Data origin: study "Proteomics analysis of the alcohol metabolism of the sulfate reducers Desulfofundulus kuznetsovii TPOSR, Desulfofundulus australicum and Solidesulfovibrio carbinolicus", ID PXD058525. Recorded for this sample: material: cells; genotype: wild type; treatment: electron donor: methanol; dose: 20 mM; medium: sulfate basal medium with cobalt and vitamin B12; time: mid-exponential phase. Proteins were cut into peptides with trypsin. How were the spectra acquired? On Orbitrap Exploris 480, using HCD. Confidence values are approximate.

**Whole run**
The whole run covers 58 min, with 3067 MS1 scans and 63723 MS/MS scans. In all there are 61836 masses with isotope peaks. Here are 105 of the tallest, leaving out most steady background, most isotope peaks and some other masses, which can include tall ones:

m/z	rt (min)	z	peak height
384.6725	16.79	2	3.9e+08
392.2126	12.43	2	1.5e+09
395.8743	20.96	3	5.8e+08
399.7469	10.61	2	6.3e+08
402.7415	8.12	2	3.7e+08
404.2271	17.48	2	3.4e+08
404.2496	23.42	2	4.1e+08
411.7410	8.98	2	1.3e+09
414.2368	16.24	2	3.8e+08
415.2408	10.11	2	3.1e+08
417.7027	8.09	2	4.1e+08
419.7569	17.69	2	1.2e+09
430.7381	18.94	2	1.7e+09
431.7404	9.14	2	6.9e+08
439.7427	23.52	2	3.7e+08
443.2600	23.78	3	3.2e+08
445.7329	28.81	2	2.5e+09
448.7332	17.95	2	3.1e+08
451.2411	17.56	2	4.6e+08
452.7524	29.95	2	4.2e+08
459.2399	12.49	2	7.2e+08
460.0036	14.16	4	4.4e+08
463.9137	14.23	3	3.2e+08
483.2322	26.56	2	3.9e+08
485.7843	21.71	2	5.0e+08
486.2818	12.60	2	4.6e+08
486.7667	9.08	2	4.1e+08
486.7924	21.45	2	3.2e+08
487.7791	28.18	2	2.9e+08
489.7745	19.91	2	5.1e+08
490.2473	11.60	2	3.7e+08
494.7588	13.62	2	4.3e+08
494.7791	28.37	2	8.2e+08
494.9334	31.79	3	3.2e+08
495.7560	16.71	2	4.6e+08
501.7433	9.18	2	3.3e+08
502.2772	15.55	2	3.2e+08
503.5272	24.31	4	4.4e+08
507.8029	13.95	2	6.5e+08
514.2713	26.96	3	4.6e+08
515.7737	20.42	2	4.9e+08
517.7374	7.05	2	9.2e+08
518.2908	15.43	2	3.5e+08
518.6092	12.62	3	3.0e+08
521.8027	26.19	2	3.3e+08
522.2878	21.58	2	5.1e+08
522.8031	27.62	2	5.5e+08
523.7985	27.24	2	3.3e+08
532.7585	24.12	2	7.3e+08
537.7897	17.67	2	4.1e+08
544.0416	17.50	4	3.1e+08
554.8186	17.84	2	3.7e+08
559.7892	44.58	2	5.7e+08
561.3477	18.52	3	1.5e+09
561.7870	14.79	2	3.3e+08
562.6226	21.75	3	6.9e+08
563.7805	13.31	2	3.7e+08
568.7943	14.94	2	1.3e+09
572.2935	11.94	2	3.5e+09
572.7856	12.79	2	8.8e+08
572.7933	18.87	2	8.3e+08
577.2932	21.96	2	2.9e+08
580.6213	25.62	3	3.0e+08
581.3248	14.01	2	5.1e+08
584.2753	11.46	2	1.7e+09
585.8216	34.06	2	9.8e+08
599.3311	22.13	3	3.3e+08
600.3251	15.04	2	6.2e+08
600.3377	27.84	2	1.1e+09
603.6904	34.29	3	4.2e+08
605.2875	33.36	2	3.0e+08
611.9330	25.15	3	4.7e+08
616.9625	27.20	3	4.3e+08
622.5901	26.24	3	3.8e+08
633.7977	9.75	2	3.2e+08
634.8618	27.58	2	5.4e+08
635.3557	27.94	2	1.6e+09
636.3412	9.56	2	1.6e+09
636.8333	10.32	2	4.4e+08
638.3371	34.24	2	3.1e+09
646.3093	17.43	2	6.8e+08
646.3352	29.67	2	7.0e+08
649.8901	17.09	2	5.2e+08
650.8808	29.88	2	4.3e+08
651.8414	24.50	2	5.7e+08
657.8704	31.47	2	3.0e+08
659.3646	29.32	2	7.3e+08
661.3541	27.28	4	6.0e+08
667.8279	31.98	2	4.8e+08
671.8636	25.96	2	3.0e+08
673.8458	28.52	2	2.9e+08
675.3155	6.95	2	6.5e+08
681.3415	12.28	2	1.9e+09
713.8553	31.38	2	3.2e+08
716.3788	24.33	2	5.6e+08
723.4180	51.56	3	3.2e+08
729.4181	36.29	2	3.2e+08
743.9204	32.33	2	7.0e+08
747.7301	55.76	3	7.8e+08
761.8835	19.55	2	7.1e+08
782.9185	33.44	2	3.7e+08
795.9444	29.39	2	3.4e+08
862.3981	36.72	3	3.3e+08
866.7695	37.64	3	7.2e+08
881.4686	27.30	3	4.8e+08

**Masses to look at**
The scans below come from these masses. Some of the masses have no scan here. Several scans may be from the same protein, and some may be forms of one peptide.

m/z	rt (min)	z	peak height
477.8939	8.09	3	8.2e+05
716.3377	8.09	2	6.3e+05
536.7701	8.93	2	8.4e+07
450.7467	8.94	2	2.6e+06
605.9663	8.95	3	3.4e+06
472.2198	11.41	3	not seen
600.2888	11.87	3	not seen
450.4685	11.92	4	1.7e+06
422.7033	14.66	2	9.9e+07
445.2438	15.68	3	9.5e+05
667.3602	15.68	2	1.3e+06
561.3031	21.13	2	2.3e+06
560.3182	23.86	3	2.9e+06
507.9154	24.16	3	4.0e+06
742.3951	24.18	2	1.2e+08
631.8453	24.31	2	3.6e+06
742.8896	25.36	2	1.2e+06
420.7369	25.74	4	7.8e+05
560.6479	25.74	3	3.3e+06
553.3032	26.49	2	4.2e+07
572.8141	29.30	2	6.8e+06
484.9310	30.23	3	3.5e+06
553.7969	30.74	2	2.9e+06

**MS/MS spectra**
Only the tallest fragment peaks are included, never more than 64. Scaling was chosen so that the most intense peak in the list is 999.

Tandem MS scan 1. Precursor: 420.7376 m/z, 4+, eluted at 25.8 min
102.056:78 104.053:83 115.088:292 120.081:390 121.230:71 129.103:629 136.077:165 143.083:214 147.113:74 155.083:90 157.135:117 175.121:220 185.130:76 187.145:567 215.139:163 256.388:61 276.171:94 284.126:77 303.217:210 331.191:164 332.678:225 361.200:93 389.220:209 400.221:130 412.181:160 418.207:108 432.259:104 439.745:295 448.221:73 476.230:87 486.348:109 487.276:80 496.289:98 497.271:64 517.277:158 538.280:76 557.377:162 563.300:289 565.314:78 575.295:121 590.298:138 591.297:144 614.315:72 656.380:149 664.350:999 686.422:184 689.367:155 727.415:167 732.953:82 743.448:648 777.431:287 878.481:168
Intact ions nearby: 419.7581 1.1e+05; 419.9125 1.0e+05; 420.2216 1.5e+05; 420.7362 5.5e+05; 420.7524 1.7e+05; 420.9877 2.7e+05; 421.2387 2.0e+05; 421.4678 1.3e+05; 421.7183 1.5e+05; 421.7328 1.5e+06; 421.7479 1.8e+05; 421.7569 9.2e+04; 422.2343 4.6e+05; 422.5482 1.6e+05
Best match: AAFKN[+0.9840]GVLTITMEKR
ID confidence: 0.90
Source protein: Hsp20/alpha crystallin family protein (C3Y92_06030, A0A4V0YQM5, Solidesulfovibrio carbinolicus)
Explained peaks: 664.350 [y5], 187.145 [internal LT-28], 120.081 [imm. F], 439.745 [y7^2], 115.088 [a2], 563.300 [y4], 777.431 [y6], 332.678 [y5^2], 175.121 [y1], 143.083 [b2], 303.217 [y2], 389.220 [y6^2], 878.481 [y7], 331.191 [y8^3], 215.139 [internal LT], 689.367 [b7], 590.298 [b6], 400.221 [internal KN[+0.9840]GV], 432.259 [y3], 496.289 [y8^2], 276.171 [internal FK], 104.053 [imm. M], 487.276 [y8-18^2], 102.056 [imm. E], 448.221 [internal FKN[+0.9840]G]

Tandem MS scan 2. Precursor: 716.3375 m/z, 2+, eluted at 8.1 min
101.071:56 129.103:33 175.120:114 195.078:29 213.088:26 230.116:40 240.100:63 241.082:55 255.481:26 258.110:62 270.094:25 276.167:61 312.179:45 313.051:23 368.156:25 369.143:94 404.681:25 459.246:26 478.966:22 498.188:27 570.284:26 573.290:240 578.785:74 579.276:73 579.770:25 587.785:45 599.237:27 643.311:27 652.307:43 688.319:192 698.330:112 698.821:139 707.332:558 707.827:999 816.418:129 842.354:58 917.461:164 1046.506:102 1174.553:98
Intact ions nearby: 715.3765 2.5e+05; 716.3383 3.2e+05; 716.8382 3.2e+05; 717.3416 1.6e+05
Best match: QEQETKDGGFHR
ID confidence: 0.99
Source protein: Hsp20/alpha crystallin family protein (C3Y92_06030, A0A4V0YQM5, Solidesulfovibrio carbinolicus)
Explained peaks: 707.827 [precursor-17^2], 707.332 [precursor-18^2], 573.290 [y5], 688.319 [y6], 917.461 [y8], 816.418 [y7], 175.120 [y1], 1046.506 [y9], 1174.553 [y10], 369.143 [b3-17], 578.785 [y10-18^2], 579.276 [y10-17^2], 240.100 [b2-18], 258.110 [b2], 842.354 [b7-17], 101.071 [a1], 241.082 [b2-17], 312.179 [y2], 587.785 [y10^2], 652.307 [y11^2], 230.116 [a2], 498.188 [b4-17], 599.237 [b5-17], 459.246 [y3], 368.156 [b3-18]

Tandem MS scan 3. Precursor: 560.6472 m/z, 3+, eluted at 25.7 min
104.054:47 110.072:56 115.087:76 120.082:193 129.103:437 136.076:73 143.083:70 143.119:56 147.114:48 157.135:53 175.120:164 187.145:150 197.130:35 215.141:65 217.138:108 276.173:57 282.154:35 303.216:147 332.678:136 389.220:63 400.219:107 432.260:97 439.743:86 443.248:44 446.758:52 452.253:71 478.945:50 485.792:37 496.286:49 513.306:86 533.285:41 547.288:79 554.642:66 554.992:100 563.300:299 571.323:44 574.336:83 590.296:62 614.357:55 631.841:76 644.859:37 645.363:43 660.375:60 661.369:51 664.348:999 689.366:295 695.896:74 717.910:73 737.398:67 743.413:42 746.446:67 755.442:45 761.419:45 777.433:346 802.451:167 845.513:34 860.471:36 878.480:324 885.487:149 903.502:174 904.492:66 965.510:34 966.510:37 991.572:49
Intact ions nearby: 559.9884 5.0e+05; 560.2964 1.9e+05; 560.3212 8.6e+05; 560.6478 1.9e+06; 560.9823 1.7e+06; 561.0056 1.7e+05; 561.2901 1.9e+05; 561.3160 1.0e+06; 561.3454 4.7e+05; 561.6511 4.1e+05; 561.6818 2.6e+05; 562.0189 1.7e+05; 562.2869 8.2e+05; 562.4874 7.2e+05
Same neutral mass as scan 1, in a different charge state and at about the same time. Shared peaks include scan 1's y4, y5, y5^2, y6, y6^2, y7, y7^2 and y8^2.
Best match: AAFKN[+0.9840]GVLTITMEKR
ID confidence: 0.99
Source protein: Hsp20/alpha crystallin family protein (C3Y92_06030, A0A4V0YQM5, Solidesulfovibrio carbinolicus)
Explained peaks: 664.348 [y5], 777.433 [y6], 878.480 [y7], 563.300 [y4], 689.366 [b7], 120.082 [imm. F], 903.502 [b9], 802.451 [b8], 175.120 [y1], 187.145 [internal LT-28], 885.487 [b9-18], 303.216 [y2], 332.678 [y5^2], 400.219 [internal KN[+0.9840]GV], 432.260 [y3], 439.743 [y7^2], 574.336 [y10^2], 115.087 [a2], 631.841 [y11^2], 695.896 [y12^2], 452.253 [b9^2], 143.083 [b2], 554.642 [precursor-18^3], 215.141 [internal LT], 389.220 [y6^2], 590.296 [b6], 276.173 [internal FK], 661.369 [a7], 496.286 [y8^2], 991.572 [y8], 104.054 [imm. M], 443.248 [b9-18^2], 860.471 [y7-18], 197.130 [internal LT-18], 282.154 [y4^2]

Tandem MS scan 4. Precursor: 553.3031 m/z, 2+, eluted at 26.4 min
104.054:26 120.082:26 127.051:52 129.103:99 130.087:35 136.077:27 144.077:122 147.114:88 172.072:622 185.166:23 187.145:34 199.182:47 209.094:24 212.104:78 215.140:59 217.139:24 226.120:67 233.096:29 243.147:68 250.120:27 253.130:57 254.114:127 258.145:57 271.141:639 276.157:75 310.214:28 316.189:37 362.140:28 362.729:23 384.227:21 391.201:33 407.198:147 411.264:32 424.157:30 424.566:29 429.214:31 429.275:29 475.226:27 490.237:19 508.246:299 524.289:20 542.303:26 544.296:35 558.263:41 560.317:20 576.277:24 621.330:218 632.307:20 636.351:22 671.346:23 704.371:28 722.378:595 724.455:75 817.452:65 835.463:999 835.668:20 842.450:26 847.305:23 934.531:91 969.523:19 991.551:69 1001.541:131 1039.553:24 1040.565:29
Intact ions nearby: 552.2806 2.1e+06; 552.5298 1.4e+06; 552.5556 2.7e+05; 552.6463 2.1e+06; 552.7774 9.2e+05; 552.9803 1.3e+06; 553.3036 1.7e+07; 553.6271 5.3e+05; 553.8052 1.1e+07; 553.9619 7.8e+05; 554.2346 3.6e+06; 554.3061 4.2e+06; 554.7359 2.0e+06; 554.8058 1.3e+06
Best match: NGVLTITMEK
ID confidence: 0.99
Source protein: Hsp20/alpha crystallin family protein (C3Y92_06030, A0A4V0YQM5, Solidesulfovibrio carbinolicus)
Explained peaks: 835.463 [y7], 271.141 [b3], 172.072 [b2], 722.378 [y6], 508.246 [y4], 621.330 [y5], 407.198 [y3], 254.114 [b3-17], 144.077 [a2], 129.103 [y1-18], 934.531 [y8], 147.114 [y1], 276.157 [y2], 991.551 [y9], 243.147 [a3], 817.452 [y7-18], 215.140 [internal LT], 253.130 [b3-18], 258.145 [y2-18], 316.189 [internal TIT], 544.296 [precursor-18^2], 130.087 [y1-17], 187.145 [internal LT-28], 429.275 [internal LTIT], 233.096 [internal TM], 704.371 [y6-18], 362.140 [internal TME], 475.226 [internal ITME], 104.054 [imm. M], 384.227 [b4], 490.237 [y4-18]

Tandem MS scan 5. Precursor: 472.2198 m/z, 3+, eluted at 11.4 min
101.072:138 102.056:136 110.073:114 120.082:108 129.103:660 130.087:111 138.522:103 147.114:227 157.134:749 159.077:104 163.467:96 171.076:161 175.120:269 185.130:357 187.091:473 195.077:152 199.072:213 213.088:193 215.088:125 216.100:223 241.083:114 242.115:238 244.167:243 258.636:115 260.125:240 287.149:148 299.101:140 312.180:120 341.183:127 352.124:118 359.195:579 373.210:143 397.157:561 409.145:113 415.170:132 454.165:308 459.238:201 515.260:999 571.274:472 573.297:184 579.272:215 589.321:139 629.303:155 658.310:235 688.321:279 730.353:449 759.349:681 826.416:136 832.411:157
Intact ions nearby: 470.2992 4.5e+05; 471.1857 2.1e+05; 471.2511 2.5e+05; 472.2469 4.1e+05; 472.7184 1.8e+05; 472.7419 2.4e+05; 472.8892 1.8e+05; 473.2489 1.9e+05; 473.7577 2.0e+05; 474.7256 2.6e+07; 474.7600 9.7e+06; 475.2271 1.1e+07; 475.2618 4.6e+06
Relative to scan 2, this peptide measures about 17.02 Da lighter. Recurring here: scan 2's y1, y2, y5 and y6. Shifted by that mass: that scan's b2 to 241.083.
Best match: [-17.0265]-QEQETKDGGFHR
ID confidence: 0.99
Source protein: Hsp20/alpha crystallin family protein (C3Y92_06030, A0A4V0YQM5, Solidesulfovibrio carbinolicus)
Explained peaks: 688.321 [y6], 175.120 [y1], 579.272 [y10-17^2], 459.238 [y8^2], 213.088 [a2], 573.297 [y5], 287.149 [y5^2], 101.072 [imm. Q], 102.056 [imm. E], 312.180 [y2], 258.636 [y4^2], 241.083 [b2], 110.073 [imm. H], 120.082 [imm. F]
Likely interfering peptide: ALTSPDPDK/2 at m/z 472.24, with 147.114 [y1], 185.130 [b2], 359.195 [y3], 373.210 [b4], 571.274 [y5], 658.310 [y6]

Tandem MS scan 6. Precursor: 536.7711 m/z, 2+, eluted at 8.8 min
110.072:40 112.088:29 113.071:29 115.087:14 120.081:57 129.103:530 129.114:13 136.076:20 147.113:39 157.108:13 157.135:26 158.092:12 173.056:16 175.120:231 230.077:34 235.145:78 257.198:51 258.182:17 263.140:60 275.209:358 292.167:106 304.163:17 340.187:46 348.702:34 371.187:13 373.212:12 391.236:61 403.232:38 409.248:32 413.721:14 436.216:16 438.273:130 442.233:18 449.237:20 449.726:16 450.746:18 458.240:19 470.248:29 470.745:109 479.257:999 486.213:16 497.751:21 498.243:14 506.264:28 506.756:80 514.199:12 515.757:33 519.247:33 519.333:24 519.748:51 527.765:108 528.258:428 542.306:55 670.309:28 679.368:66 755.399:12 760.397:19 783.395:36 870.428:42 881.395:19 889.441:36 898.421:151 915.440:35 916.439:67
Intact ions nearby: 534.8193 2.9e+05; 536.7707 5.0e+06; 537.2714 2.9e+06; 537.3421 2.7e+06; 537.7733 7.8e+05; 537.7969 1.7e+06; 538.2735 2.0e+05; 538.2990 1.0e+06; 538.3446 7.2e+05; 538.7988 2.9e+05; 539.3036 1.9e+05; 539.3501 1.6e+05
Best match: DGGFHRVER
ID confidence: 0.99
Source protein: Hsp20/alpha crystallin family protein (C3Y92_06030, A0A4V0YQM5, Solidesulfovibrio carbinolicus)
Explained peaks: 479.257 [y8^2], 528.258 [precursor-17^2], 175.120 [y1], 898.421 [b8], 470.745 [y8-17^2], 527.765 [precursor-18^2], 679.368 [y5-17], 120.081 [imm. F], 542.306 [y4-17], 340.187 [y5-17^2], 870.428 [a8], 110.072 [imm. H], 403.232 [y3], 348.702 [y5^2], 230.077 [b3], 112.088 [imm. R-17], 470.248 [y8-18^2], 670.309 [b6], 881.395 [b8-17], 442.233 [y7-17^2], 450.746 [y7^2], 304.163 [y2], 173.056 [b2], 413.721 [y6-17^2], 157.108 [y1-18], 129.114 [imm. R], 158.092 [y1-17]

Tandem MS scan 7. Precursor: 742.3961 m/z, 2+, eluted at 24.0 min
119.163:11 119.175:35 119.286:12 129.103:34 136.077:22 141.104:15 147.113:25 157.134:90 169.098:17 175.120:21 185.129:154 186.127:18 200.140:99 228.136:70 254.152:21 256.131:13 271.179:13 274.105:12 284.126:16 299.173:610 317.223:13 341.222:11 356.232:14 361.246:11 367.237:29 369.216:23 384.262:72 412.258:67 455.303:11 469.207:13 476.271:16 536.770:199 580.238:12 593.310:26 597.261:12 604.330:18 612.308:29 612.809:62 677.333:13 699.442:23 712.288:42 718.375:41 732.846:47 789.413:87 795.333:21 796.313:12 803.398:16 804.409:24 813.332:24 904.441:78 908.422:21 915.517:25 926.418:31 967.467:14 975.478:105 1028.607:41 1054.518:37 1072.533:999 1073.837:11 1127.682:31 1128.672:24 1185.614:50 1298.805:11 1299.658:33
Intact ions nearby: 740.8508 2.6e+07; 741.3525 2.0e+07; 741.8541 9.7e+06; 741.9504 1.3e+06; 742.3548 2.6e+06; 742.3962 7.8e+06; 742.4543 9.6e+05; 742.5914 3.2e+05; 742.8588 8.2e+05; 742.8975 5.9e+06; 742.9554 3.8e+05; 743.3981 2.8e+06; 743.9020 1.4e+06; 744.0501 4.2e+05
Best match: ALNLPADANQDTIK
ID confidence: 0.99
Source protein: Hsp20/alpha crystallin family protein (C3Y92_06030, A0A4V0YQM5, Solidesulfovibrio carbinolicus)
Explained peaks: 1072.533 [y10], 299.173 [b3], 536.770 [y10^2], 185.129 [b2], 975.478 [y9], 200.140 [internal LN-28], 157.134 [a2], 789.413 [y7], 904.441 [y8], 384.262 [a4], 228.136 [internal LN], 412.258 [b4], 1185.614 [y11], 718.375 [y6], 1054.518 [y10-18], 129.103 [y1-18], 1299.658 [y12], 593.310 [y11^2], 147.113 [y1], 604.330 [y5], 169.098 [internal PA], 476.271 [y4], 284.126 [internal PAD], 141.104 [internal PA-28], 469.207 [internal PADAN], 271.179 [a3], 597.261 [internal PADANQ], 341.222 [internal LNL], 361.246 [y3]
Likely interfering peptide: GKGIVLSEPSVVAVK/2 at m/z 741.95, with 356.232 [b4], 699.442 [y7], 915.517 [y9], 1028.607 [y10]

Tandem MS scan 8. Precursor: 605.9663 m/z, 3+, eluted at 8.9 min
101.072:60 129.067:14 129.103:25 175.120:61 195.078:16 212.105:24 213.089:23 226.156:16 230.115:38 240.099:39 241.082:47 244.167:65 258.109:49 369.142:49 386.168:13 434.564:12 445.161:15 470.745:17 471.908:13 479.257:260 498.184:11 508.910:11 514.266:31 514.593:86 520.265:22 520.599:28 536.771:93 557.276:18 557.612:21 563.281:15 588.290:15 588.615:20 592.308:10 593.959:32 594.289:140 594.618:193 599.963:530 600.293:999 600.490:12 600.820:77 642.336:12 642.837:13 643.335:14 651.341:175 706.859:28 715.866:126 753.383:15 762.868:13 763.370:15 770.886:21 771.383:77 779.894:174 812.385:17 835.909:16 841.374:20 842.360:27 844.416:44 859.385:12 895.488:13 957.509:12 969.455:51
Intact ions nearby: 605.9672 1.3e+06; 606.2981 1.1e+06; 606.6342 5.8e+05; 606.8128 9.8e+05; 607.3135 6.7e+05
Relative to scan 2, the neutral mass is about 384.22 Da heavier. Shared peaks include scan 2's b2 and y1. Moved by the same mass, divided by the ion's charge: scan 2's y5 to 957.509 (y8 here), y10^2 to 779.894 (y13^2 here), y11^2 to 844.416 (y14^2 here).
Best match: QEQETKDGGFHRVER
ID confidence: 0.99
Source protein: Hsp20/alpha crystallin family protein (C3Y92_06030, A0A4V0YQM5, Solidesulfovibrio carbinolicus)
Explained peaks: 600.293 [precursor-17^3], 599.963 [precursor-18^3], 479.257 [y8^2], 651.341 [y11^2], 779.894 [y13^2], 715.866 [y12^2], 536.771 [y9^2], 771.383 [y13-17^2], 600.820 [y10^2], 175.120 [y1], 101.072 [a1], 369.142 [b3-17], 258.109 [b2], 241.082 [b2-17], 844.416 [y14^2], 240.099 [b2-18], 230.115 [a2], 520.599 [y13^3 isotope], 706.859 [y12-18^2], 842.360 [b7-17], 520.265 [y13^3], 770.886 [y13-18^2], 841.374 [b7-18], 470.745 [y8-17^2], 812.385 [b14-18^2], 835.909 [y14-17^2], 563.281 [y14^3], 643.335 [y11-18^2 2nd isotope], 642.837 [y11-18^2 isotope], 386.168 [b3], 642.336 [y11-18^2], 957.509 [y8], 859.385 [b7], 498.184 [b4-17], 592.308 [y10-17^2]

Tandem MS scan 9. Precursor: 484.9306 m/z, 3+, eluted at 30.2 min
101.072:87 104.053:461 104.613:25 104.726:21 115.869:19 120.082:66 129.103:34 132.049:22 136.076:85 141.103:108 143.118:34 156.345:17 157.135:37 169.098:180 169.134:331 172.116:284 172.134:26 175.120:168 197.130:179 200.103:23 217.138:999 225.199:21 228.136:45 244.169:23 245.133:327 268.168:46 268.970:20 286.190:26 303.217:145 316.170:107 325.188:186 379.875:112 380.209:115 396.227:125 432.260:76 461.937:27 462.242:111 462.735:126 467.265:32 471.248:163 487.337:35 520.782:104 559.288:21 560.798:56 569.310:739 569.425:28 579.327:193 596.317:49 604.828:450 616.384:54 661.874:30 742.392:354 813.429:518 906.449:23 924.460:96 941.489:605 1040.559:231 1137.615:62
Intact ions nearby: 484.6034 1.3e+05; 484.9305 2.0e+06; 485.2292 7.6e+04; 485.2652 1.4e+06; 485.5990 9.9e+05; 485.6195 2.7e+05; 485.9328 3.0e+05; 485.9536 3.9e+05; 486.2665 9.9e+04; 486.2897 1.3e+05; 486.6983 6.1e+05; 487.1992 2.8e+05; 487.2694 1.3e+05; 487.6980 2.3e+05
Best match: MLAPVQAYFEKR
ID confidence: 0.99
Source protein: Lactate utilization protein (C3Y92_04950, A0A4P6HHM0, Solidesulfovibrio carbinolicus)
Explained peaks: 217.138 [a2], 569.310 [y9^2], 941.489 [y7], 813.429 [y6], 104.053 [imm. M], 604.828 [y10^2], 742.392 [y5], 169.134 [internal PV-28], 245.133 [b2], 1040.559 [y8], 579.327 [y4], 325.188 [internal PVQ], 169.098 [internal AP], 197.130 [internal PV], 175.120 [y1], 471.248 [y7^2], 303.217 [y2], 462.735 [y7-17^2], 396.227 [internal APVQ], 380.209 [y9^3 isotope], 379.875 [y9^3], 462.242 [y7-18^2], 141.103 [internal AP-28], 316.170 [b3], 520.782 [y8^2], 924.460 [y7-17], 101.072 [imm. Q], 136.076 [imm. Y], 432.260 [y3], 120.082 [imm. F], 1137.615 [y9], 560.798 [y9-17^2], 596.317 [y10-17^2], 268.168 [internal APV], 228.136 [internal VQ], 286.190 [y2-17], 200.103 [internal QA], 559.288 [internal PVQAY]

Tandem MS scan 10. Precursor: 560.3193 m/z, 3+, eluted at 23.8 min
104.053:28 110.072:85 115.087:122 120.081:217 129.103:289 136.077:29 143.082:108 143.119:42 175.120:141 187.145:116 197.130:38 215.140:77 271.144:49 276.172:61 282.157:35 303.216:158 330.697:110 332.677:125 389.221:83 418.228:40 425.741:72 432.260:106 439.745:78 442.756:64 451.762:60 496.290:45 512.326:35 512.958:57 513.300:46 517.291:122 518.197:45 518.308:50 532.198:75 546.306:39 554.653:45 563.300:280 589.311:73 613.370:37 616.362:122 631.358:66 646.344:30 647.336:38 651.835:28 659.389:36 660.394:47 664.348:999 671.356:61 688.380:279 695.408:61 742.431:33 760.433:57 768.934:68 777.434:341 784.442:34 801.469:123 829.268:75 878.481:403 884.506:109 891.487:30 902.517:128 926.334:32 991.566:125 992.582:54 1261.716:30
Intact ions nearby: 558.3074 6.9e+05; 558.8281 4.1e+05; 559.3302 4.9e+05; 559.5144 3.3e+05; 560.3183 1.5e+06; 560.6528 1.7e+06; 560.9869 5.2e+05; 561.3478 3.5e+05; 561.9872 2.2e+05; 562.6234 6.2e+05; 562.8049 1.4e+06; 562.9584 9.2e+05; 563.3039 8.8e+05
Relative to scan 3, this peptide measures about 0.98 Da lighter. The peaks in common include scan 3's y5, y5^2, y6, y6^2, y7, y7^2, y8 and y8^2. Shifted by that mass, divided by the ion's charge: that scan's b6 to 589.311, b7 to 688.380, b8 to 801.469, b9 to 902.517, b9^2 to 451.762.
Best match: AAFKNGVLTITMEKR
ID confidence: 0.99
Source protein: Hsp20/alpha crystallin family protein (C3Y92_06030, A0A4V0YQM5, Solidesulfovibrio carbinolicus)
Explained peaks: 664.348 [y5], 878.481 [y7], 777.434 [y6], 563.300 [y4], 688.380 [b7], 120.081 [imm. F], 303.216 [y2], 175.120 [y1], 902.517 [b9], 991.566 [y8], 332.677 [y5^2], 801.469 [b8], 115.087 [a2], 187.145 [internal LT-28], 884.506 [b9-18], 143.082 [b2], 432.260 [y3], 389.221 [y6^2], 439.745 [y7^2], 215.140 [internal LT], 589.311 [b6], 768.934 [y13^2], 631.358 [y11^2], 442.756 [b9-18^2], 276.172 [internal FK], 695.408 [y12^2], 671.356 [b7-17], 451.762 [b9^2], 512.958 [y13^3], 760.433 [y13-17^2], 271.144 [internal NGV], 496.290 [y8^2], 197.130 [internal LT-18], 282.157 [y4^2], 784.442 [b8-17], 646.344 [y5-18], 1261.716 [y11], 104.053 [imm. M]

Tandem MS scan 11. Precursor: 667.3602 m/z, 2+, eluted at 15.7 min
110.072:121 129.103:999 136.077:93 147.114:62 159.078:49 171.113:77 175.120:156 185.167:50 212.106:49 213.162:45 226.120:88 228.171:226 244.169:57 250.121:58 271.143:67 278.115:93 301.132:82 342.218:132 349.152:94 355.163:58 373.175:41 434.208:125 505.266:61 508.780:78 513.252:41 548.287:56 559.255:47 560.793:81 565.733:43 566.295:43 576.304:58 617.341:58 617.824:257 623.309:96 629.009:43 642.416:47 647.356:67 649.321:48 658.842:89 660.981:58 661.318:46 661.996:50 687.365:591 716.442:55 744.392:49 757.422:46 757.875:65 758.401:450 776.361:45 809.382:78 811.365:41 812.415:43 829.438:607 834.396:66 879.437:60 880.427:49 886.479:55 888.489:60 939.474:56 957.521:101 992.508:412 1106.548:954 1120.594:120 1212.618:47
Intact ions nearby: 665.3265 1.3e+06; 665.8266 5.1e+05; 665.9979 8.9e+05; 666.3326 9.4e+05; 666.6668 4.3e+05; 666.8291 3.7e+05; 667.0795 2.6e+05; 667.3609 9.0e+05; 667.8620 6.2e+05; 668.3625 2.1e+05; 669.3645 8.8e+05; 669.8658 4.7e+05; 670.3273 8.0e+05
Best match: VKNYAAPVNAMR
ID confidence: 0.99
Source protein: Lactate utilization protein (C3Y92_04950, A0A4P6HHM0, Solidesulfovibrio carbinolicus)
Explained peaks: 1106.548 [y10], 829.438 [y8], 687.365 [y6], 758.401 [y7], 992.508 [y9], 617.824 [y11^2], 228.171 [b2], 175.120 [y1], 342.218 [b3], 957.521 [b9], 349.152 [internal NYA], 136.077 [imm. Y], 278.115 [internal NY], 658.842 [precursor-17^2], 647.356 [b6], 250.121 [internal NY-28], 812.415 [y8-17], 513.252 [internal PVNAM]

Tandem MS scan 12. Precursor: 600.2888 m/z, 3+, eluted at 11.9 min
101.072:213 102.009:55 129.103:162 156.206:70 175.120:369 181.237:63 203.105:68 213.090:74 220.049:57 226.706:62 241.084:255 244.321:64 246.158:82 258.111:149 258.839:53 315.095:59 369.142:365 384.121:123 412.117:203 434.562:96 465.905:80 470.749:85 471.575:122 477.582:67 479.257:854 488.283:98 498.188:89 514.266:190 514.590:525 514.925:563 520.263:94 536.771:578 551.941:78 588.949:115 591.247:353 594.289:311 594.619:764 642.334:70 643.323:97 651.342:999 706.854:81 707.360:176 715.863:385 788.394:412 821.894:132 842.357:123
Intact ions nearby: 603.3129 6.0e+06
Against scan 8, this peptide measures about 17.03 Da lighter. The peaks in common include scan 8's y1, y8^2, y9^2, y11^2, y12^2 and y13^3. Shifted by that mass: that scan's b2 to 241.084, b3 to 369.142, b7 to 842.357.
Best match: [-17.0265]-QEQETKDGGFHRVER
ID confidence: 0.90
Source protein: Hsp20/alpha crystallin family protein (C3Y92_06030, A0A4V0YQM5, Solidesulfovibrio carbinolicus)
Explained peaks: 651.342 [y11^2], 479.257 [y8^2], 594.619 [precursor-17^3], 536.771 [y9^2], 715.863 [y12^2], 175.120 [y1], 369.142 [b3], 594.289 [precursor-18^3], 241.084 [b2], 101.072 [imm. Q], 258.111 [internal EQ], 842.357 [b7], 520.263 [y13^3], 498.188 [b4], 706.854 [y12-18^2], 213.090 [a2], 642.334 [y11-18^2], 477.582 [y12^3]

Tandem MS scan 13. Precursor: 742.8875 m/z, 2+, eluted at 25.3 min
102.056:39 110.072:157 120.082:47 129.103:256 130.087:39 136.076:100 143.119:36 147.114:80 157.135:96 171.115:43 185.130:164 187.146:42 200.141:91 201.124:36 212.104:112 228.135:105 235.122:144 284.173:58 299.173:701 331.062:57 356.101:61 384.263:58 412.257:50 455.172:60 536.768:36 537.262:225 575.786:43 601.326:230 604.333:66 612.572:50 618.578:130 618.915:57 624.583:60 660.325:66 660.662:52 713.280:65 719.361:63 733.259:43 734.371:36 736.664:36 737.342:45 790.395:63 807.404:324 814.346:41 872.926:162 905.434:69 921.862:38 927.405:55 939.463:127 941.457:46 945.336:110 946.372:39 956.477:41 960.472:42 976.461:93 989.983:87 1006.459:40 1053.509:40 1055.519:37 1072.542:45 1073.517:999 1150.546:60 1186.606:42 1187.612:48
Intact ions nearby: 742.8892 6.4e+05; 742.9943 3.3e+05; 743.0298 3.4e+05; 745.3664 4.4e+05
Against scan 7, the neutral mass is about 0.98 Da heavier. Recurring here: that scan's b2, b3, b4, y1 and y5. Shifted by that mass: that scan's y6 to 719.361, y7 to 790.395, y8 to 905.434, y9 to 976.461, y10 to 1073.517.
Best match: ALNLPADAN[+0.9840]QDTIK
ID confidence: 0.98
Source protein: Hsp20/alpha crystallin family protein (C3Y92_06030, A0A4V0YQM5, Solidesulfovibrio carbinolicus)
Explained peaks: 1073.517 [y10], 299.173 [b3], 129.103 [y1-18], 537.262 [y10^2], 185.130 [b2], 228.135 [internal LN], 157.135 [a2], 976.461 [y9], 200.141 [internal LN-28], 147.114 [y1], 905.434 [y8], 604.333 [y5], 719.361 [y6], 790.395 [y7], 384.263 [a4], 412.257 [b4], 1187.612 [y11 isotope], 1186.606 [y11], 130.087 [y1-17], 1055.519 [y10-18], 734.371 [precursor-17^2]

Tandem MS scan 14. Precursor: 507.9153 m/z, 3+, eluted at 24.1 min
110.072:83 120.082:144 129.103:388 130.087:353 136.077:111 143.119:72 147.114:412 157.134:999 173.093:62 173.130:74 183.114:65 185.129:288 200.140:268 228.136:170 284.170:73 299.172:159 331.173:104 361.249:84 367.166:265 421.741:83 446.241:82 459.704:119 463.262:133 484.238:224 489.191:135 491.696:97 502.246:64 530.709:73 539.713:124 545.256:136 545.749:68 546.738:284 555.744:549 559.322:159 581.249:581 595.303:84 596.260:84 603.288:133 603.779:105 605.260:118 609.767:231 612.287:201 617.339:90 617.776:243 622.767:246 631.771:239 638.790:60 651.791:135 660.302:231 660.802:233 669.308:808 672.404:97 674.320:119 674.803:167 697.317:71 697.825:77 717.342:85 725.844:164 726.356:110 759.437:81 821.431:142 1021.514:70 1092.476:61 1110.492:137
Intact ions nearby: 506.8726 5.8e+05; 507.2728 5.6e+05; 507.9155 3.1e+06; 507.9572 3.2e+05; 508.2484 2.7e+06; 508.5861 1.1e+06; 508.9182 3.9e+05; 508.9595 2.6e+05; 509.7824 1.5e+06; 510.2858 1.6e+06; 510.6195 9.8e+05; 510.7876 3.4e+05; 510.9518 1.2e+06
Best match: ALNLPADANQDTIK, carrying a calcium ion in place of two protons (+37.947 Da) at an undetermined site
ID confidence: 0.40
Other contenders: something unlisted - 0.60
Source protein: Hsp20/alpha crystallin family protein (C3Y92_06030, A0A4V0YQM5, Solidesulfovibrio carbinolicus), if the peptide is right
Explained peaks: 157.134 [a2], 669.308 [y12^2], 555.744 [y10^2], 147.114 [y1], 129.103 [y1-18], 130.087 [y1-17], 185.129 [b2], 546.738 [y10-18^2], 200.140 [internal LN-28], 660.802 [y12-17^2], 660.302 [y12-18^2], 484.238 [y13^3], 612.287 [y11^2], 228.136 [internal LN], 725.844 [y13^2], 299.172 [b3], 1110.492 [y10], 603.288 [y11-18^2], 603.779 [y11-17^2], 717.342 [y13-17^2], 361.249 [y3], 502.246 [precursor-17^3], 1092.476 [y10-18]

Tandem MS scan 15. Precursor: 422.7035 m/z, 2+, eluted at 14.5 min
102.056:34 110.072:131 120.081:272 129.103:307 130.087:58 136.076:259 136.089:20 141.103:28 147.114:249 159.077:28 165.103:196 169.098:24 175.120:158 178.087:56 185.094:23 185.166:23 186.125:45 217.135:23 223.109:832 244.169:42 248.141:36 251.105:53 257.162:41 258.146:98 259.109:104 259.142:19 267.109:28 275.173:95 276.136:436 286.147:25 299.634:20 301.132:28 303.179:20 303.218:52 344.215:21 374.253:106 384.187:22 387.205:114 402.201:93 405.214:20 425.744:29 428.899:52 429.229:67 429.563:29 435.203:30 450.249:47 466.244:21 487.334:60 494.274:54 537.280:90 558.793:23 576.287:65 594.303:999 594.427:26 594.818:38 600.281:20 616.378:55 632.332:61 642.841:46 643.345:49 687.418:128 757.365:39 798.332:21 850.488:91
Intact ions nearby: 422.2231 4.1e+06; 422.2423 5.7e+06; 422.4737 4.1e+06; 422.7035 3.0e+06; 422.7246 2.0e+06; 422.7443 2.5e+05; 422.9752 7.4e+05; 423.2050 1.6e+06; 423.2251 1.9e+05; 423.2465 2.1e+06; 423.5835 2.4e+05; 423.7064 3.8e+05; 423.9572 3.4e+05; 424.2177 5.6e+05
Best match: SYGSFQR
ID confidence: 0.99
Source protein: Hsp20/alpha crystallin family protein (C3Y92_06030, A0A4V0YQM5, Solidesulfovibrio carbinolicus)
Explained peaks: 594.303 [y5], 223.109 [a2], 276.136 [internal FQ], 120.081 [imm. F], 136.076 [imm. Y], 175.120 [y1], 537.280 [y4], 576.287 [y5-18], 251.105 [b2], 450.249 [y3], 757.365 [y6], 248.141 [internal FQ-28], 303.179 [y2]
Likely interfering peptide: TGKDPAEHYAELAKR/4 at m/z 422.22, with 159.077 [b2], 303.218 [y2], 374.253 [y3], 402.201 [b4], 487.334 [y4], 616.378 [y5], 687.418 [y6], 850.488 [y7]

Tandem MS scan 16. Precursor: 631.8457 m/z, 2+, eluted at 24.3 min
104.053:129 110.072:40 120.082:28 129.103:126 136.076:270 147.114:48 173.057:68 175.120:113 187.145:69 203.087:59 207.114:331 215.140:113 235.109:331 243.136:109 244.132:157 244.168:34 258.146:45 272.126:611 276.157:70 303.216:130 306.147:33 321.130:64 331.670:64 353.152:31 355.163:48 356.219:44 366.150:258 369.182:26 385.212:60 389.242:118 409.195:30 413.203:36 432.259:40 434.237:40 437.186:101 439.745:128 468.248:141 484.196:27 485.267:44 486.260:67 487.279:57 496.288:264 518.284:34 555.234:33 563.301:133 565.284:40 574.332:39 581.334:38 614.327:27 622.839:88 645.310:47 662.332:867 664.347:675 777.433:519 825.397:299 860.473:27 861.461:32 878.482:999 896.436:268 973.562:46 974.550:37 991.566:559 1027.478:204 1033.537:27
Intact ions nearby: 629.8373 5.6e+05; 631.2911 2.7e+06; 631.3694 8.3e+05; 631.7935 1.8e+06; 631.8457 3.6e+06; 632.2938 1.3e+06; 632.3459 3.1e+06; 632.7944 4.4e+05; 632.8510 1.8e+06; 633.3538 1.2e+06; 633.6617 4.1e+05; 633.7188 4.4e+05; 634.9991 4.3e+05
Against scan 3, this peptide measures about 417.24 Da lighter. The peaks in common include scan 3's y4, y5, y6, y7, y7^2, y8, y8^2 and y10^2. Shifted by that mass: scan 3's b6 to 173.057 (b2 here), b7 to 272.126 (b3 here), b8 to 385.212 (b4 here), b9 to 486.260 (b5 here).
Best match: N[+0.9840]GVLTITMEKR
ID confidence: 0.99
Source protein: Hsp20/alpha crystallin family protein (C3Y92_06030, A0A4V0YQM5, Solidesulfovibrio carbinolicus)
Explained peaks: 878.482 [y7], 664.347 [y5], 272.126 [b3], 991.566 [y8], 777.433 [y6], 496.288 [y8^2], 244.132 [a3], 468.248 [b5-18], 563.301 [y4], 303.216 [y2], 104.053 [imm. M], 439.745 [y7^2], 175.120 [y1], 215.140 [internal LT], 622.839 [precursor-18^2], 187.145 [internal LT-28], 173.057 [b2], 486.260 [b5], 385.212 [b4], 487.279 [y8-18^2], 973.562 [y8-18], 258.146 [internal EK], 432.259 [y3], 574.332 [y10^2], 581.334 [b6-18], 861.461 [y7-17], 860.473 [y7-18]

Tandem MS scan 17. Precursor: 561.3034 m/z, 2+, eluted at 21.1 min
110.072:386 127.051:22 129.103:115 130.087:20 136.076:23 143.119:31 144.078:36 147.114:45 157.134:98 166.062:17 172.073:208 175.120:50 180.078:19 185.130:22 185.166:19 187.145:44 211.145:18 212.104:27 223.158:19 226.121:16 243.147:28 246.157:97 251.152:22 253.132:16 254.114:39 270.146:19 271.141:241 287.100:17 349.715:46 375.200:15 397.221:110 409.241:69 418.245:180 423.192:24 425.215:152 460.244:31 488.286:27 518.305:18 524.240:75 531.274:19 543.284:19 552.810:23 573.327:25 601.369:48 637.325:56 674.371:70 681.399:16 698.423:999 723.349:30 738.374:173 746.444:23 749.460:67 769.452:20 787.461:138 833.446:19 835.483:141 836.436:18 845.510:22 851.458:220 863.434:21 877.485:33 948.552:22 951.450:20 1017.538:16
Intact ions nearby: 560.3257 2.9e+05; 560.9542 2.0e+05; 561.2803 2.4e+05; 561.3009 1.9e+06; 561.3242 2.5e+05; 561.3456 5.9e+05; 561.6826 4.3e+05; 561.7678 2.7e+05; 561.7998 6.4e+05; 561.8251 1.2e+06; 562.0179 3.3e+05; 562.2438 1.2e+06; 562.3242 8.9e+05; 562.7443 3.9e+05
Relative to scan 4, the neutral mass is about 16.00 Da heavier. Recurring here: that scan's b2, b3 and y1. Shifted by that mass: that scan's y3 to 423.192, y4 to 524.240, y5 to 637.325, y6 to 738.374, y7 to 851.458.
Best match: NGVLTITM[+15.9949]EK
ID confidence: 0.99
Source protein: Hsp20/alpha crystallin family protein (C3Y92_06030, A0A4V0YQM5, Solidesulfovibrio carbinolicus)
Explained peaks: 271.141 [b3], 851.458 [y7], 172.073 [b2], 738.374 [y6], 787.461 [y7-64], 129.103 [y1-18], 524.240 [y4], 674.371 [y6-64], 637.325 [y5], 147.114 [y1], 254.114 [b3-17], 144.078 [a2], 460.244 [y4-64], 243.147 [a3], 573.327 [y5-64], 423.192 [y3], 130.087 [y1-17], 833.446 [y7-18], 681.399 [b7-18], 253.132 [b3-18]

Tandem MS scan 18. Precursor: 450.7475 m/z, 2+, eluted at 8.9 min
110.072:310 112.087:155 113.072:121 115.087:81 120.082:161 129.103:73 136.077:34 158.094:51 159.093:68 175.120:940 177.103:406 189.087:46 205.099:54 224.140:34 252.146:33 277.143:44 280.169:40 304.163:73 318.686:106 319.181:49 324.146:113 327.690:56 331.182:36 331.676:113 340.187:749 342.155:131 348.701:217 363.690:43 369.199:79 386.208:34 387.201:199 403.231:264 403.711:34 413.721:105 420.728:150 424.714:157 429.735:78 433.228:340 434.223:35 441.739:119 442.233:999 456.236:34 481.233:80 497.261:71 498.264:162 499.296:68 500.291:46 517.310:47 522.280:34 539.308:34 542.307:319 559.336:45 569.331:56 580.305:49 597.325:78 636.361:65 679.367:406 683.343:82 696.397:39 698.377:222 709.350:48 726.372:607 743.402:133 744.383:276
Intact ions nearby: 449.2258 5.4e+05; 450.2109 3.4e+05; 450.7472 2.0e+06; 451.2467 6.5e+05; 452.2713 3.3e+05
Compared with scan 6, the neutral mass is about 172.05 Da lighter. The two peak together, so the shorter may have broken off the longer in the ion source. Shared peaks include scan 6's y1, y2, y3 and y5^2. Shifted by that mass: that scan's b6 to 498.264 (b4 here), b8 to 726.372 (b6 here).
Best match: GFHRVER
ID confidence: 0.95
Source protein: Hsp20/alpha crystallin family protein (C3Y92_06030, A0A4V0YQM5, Solidesulfovibrio carbinolicus)
Explained peaks: 442.233 [precursor-17^2], 175.120 [y1], 340.187 [y5-17^2], 726.372 [b6], 177.103 [a2], 679.367 [y5-17], 542.307 [y4-17], 110.072 [imm. H], 403.231 [y3], 698.377 [a6], 348.701 [y5^2], 498.264 [b4], 120.082 [imm. F], 112.087 [imm. R-17], 342.155 [b3], 441.739 [precursor-18^2], 324.146 [b3-18], 413.721 [y6-17^2], 481.233 [b4-17], 597.325 [b5], 304.163 [y2], 569.331 [a5], 205.099 [b2], 158.094 [y1-17], 580.305 [b5-17], 709.350 [b6-17], 559.336 [y4], 363.690 [b6^2], 280.169 [y4^2], 696.397 [y5], 386.208 [y3-17], 522.280 [internal HRVE]

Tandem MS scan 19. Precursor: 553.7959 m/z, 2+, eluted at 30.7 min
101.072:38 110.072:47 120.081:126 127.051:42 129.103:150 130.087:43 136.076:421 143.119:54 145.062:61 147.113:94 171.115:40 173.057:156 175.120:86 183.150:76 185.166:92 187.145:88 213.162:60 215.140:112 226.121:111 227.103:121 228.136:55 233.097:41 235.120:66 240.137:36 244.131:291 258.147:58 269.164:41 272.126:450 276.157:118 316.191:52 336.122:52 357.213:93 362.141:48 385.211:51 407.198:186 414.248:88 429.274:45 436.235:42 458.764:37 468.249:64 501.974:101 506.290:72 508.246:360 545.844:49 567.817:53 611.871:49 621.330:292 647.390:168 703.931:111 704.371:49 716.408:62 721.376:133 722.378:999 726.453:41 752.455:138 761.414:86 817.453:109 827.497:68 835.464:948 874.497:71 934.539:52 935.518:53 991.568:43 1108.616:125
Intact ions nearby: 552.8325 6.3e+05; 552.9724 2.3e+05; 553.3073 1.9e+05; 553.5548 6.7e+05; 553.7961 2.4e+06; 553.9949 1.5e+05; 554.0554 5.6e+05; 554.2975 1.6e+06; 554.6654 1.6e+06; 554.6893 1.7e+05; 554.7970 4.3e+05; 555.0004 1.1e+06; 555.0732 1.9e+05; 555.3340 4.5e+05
Against scan 4, the neutral mass is about 0.99 Da heavier. Shared peaks include that scan's y1, y2, y3, y4, y5, y6, y7 and y8. Moved by the same mass: that scan's b2 to 173.057, b3 to 272.126, b4 to 385.211.
Best match: N[+0.9840]GVLTITMEK
ID confidence: 0.98
Source protein: Hsp20/alpha crystallin family protein (C3Y92_06030, A0A4V0YQM5, Solidesulfovibrio carbinolicus)
Explained peaks: 722.378 [y6], 835.464 [y7], 272.126 [b3], 508.246 [y4], 621.330 [y5], 244.131 [a3], 407.198 [y3], 173.057 [b2], 129.103 [y1-18], 276.157 [y2], 215.140 [internal LT], 817.453 [y7-18], 147.113 [y1], 357.213 [a4], 185.166 [internal VL-28], 187.145 [internal LT-28], 468.249 [b5-18], 145.062 [a2], 213.162 [internal VL], 258.147 [y2-18], 934.539 [y8], 316.191 [internal TIT], 385.211 [b4], 704.371 [y6-18], 362.141 [internal TME], 429.274 [internal LTIT], 130.087 [y1-17], 233.097 [internal TM], 458.764 [y8-18^2]

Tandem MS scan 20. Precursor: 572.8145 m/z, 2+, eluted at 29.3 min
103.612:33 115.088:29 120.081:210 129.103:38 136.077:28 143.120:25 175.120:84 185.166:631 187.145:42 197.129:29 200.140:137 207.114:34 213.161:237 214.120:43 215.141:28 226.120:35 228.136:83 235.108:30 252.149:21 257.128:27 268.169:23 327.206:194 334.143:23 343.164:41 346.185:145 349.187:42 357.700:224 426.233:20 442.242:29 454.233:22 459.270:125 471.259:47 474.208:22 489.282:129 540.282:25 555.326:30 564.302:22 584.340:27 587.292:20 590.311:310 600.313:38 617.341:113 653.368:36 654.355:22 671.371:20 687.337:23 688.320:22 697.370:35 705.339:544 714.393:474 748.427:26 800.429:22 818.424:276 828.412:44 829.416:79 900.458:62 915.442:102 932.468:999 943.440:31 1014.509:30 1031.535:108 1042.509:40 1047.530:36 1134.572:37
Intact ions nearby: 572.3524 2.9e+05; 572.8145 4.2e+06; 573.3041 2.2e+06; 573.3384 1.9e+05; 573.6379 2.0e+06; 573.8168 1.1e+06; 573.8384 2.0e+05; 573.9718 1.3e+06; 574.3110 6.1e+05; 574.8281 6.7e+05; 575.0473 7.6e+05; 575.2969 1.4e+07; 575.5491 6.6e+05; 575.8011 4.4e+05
Best match: LVNLDMIGNR
ID confidence: 0.99
Source protein: Lactate utilization protein (C3Y92_04950, A0A4P6HHM0, Solidesulfovibrio carbinolicus)
Explained peaks: 932.468 [y8], 185.166 [a2], 705.339 [y6], 590.311 [y5], 818.424 [y7], 213.161 [b2], 327.206 [b3], 346.185 [y3], 200.140 [internal NL-28], 459.270 [y4], 1031.535 [y9], 915.442 [y8-17], 175.120 [y1], 228.136 [internal NL], 214.120 [internal VN], 343.164 [internal NLD], 1014.509 [y9-17], 442.242 [y4-17], 474.208 [internal NLDM], 564.302 [precursor-17^2]
Likely interfering peptide: LTAANISFADPQSNIR/3 at m/z 573.30, with 215.141 [b2], 471.259 [b5], 489.282 [y4], 584.340 [b6], 617.341 [y5], 714.393 [y6], 829.416 [y7], 900.458 [y8], 1047.530 [y9]

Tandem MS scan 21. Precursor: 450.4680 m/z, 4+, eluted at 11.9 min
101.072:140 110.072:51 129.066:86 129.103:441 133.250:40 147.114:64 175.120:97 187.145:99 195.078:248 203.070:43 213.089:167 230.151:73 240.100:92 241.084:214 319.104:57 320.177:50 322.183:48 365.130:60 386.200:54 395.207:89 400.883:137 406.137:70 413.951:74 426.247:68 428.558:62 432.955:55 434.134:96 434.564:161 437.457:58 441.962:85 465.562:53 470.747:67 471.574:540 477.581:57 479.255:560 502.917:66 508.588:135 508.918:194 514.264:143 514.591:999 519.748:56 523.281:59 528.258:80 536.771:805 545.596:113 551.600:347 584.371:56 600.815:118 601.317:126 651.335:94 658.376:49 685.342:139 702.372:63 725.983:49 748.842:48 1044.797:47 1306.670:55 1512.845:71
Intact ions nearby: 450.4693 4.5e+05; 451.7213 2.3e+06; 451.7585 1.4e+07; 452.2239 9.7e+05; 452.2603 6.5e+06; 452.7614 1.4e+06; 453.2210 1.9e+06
The same neutral mass as scan 12, at another charge and at about the same time. Shared peaks include scan 12's b2, y1, y8^2, y9^2, y11^2 and y12^3.
Best match: [-17.0265]-QEQETKDGGFHRVER
ID confidence: 0.99
Source protein: Hsp20/alpha crystallin family protein (C3Y92_06030, A0A4V0YQM5, Solidesulfovibrio carbinolicus)
Explained peaks: 536.771 [y9^2], 479.255 [y8^2], 241.084 [b2], 213.089 [a2], 434.564 [y11^3], 101.072 [imm. Q], 400.883 [y10^3], 601.317 [y10^2 isotope], 600.815 [y10^2], 175.120 [y1], 651.335 [y11^2], 528.258 [y9-17^2], 470.747 [y8-17^2], 477.581 [y12^3], 386.200 [y3-17], 110.072 [imm. H]

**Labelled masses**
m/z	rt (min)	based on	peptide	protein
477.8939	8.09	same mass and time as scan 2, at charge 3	QEQETKDGGFHR	Hsp20/alpha crystallin family protein (A0A4V0YQM5)
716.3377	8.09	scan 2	QEQETKDGGFHR	Hsp20/alpha crystallin family protein (A0A4V0YQM5)
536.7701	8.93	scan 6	DGGFHRVER	Hsp20/alpha crystallin family protein (A0A4V0YQM5)
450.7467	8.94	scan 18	GFHRVER	Hsp20/alpha crystallin family protein (A0A4V0YQM5)
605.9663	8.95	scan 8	QEQETKDGGFHRVER	Hsp20/alpha crystallin family protein (A0A4V0YQM5)
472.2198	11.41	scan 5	[-17.0265]-QEQETKDGGFHR	Hsp20/alpha crystallin family protein (A0A4V0YQM5)
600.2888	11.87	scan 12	[-17.0265]-QEQETKDGGFHRVER	Hsp20/alpha crystallin family protein (A0A4V0YQM5)
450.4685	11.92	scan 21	[-17.0265]-QEQETKDGGFHRVER	Hsp20/alpha crystallin family protein (A0A4V0YQM5)
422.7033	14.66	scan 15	SYGSFQR	Hsp20/alpha crystallin family protein (A0A4V0YQM5)
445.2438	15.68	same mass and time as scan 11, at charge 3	VKNYAAPVNAMR	Lactate utilization protein (A0A4P6HHM0)
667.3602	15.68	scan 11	VKNYAAPVNAMR	Lactate utilization protein (A0A4P6HHM0)
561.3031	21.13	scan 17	NGVLTITM[+15.9949]EK	Hsp20/alpha crystallin family protein (A0A4V0YQM5)
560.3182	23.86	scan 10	AAFKNGVLTITMEKR	Hsp20/alpha crystallin family protein (A0A4V0YQM5)
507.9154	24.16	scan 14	ALNLPADANQDTIK with a calcium ion in place of two protons (+37.947 Da) (unlocalised) (only a guess)	Hsp20/alpha crystallin family protein (A0A4V0YQM5), if the peptide is right
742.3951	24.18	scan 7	ALNLPADANQDTIK	Hsp20/alpha crystallin family protein (A0A4V0YQM5)
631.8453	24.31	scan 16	N[+0.9840]GVLTITMEKR	Hsp20/alpha crystallin family protein (A0A4V0YQM5)
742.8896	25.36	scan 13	ALNLPADAN[+0.9840]QDTIK	Hsp20/alpha crystallin family protein (A0A4V0YQM5)
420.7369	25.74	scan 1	AAFKN[+0.9840]GVLTITMEKR	Hsp20/alpha crystallin family protein (A0A4V0YQM5)
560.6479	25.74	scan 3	AAFKN[+0.9840]GVLTITMEKR	Hsp20/alpha crystallin family protein (A0A4V0YQM5)
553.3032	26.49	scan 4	NGVLTITMEK	Hsp20/alpha crystallin family protein (A0A4V0YQM5)
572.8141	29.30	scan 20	LVNLDMIGNR	Lactate utilization protein (A0A4P6HHM0)
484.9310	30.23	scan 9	MLAPVQAYFEKR	Lactate utilization protein (A0A4P6HHM0)
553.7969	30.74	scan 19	N[+0.9840]GVLTITMEK	Hsp20/alpha crystallin family protein (A0A4V0YQM5)

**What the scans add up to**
- Scans 1, 2, 3, 4, 5, 6, 7, 8, 10, 12, 13, 15, 16, 17, 18, 19 and 21: 9 peptides of Hsp20/alpha crystallin family protein (C3Y92_06030, A0A4V0YQM5, Solidesulfovibrio carbinolicus). These scans cover residues 124-174 of its 189 residues. Scan 14 may belong here too.
- Scans 9, 11 and 20: 3 peptides of Lactate utilization protein (C3Y92_04950, A0A4P6HHM0, Solidesulfovibrio carbinolicus). These scans cover residues 1-12, 117-126 and 157-168 of its 217 residues.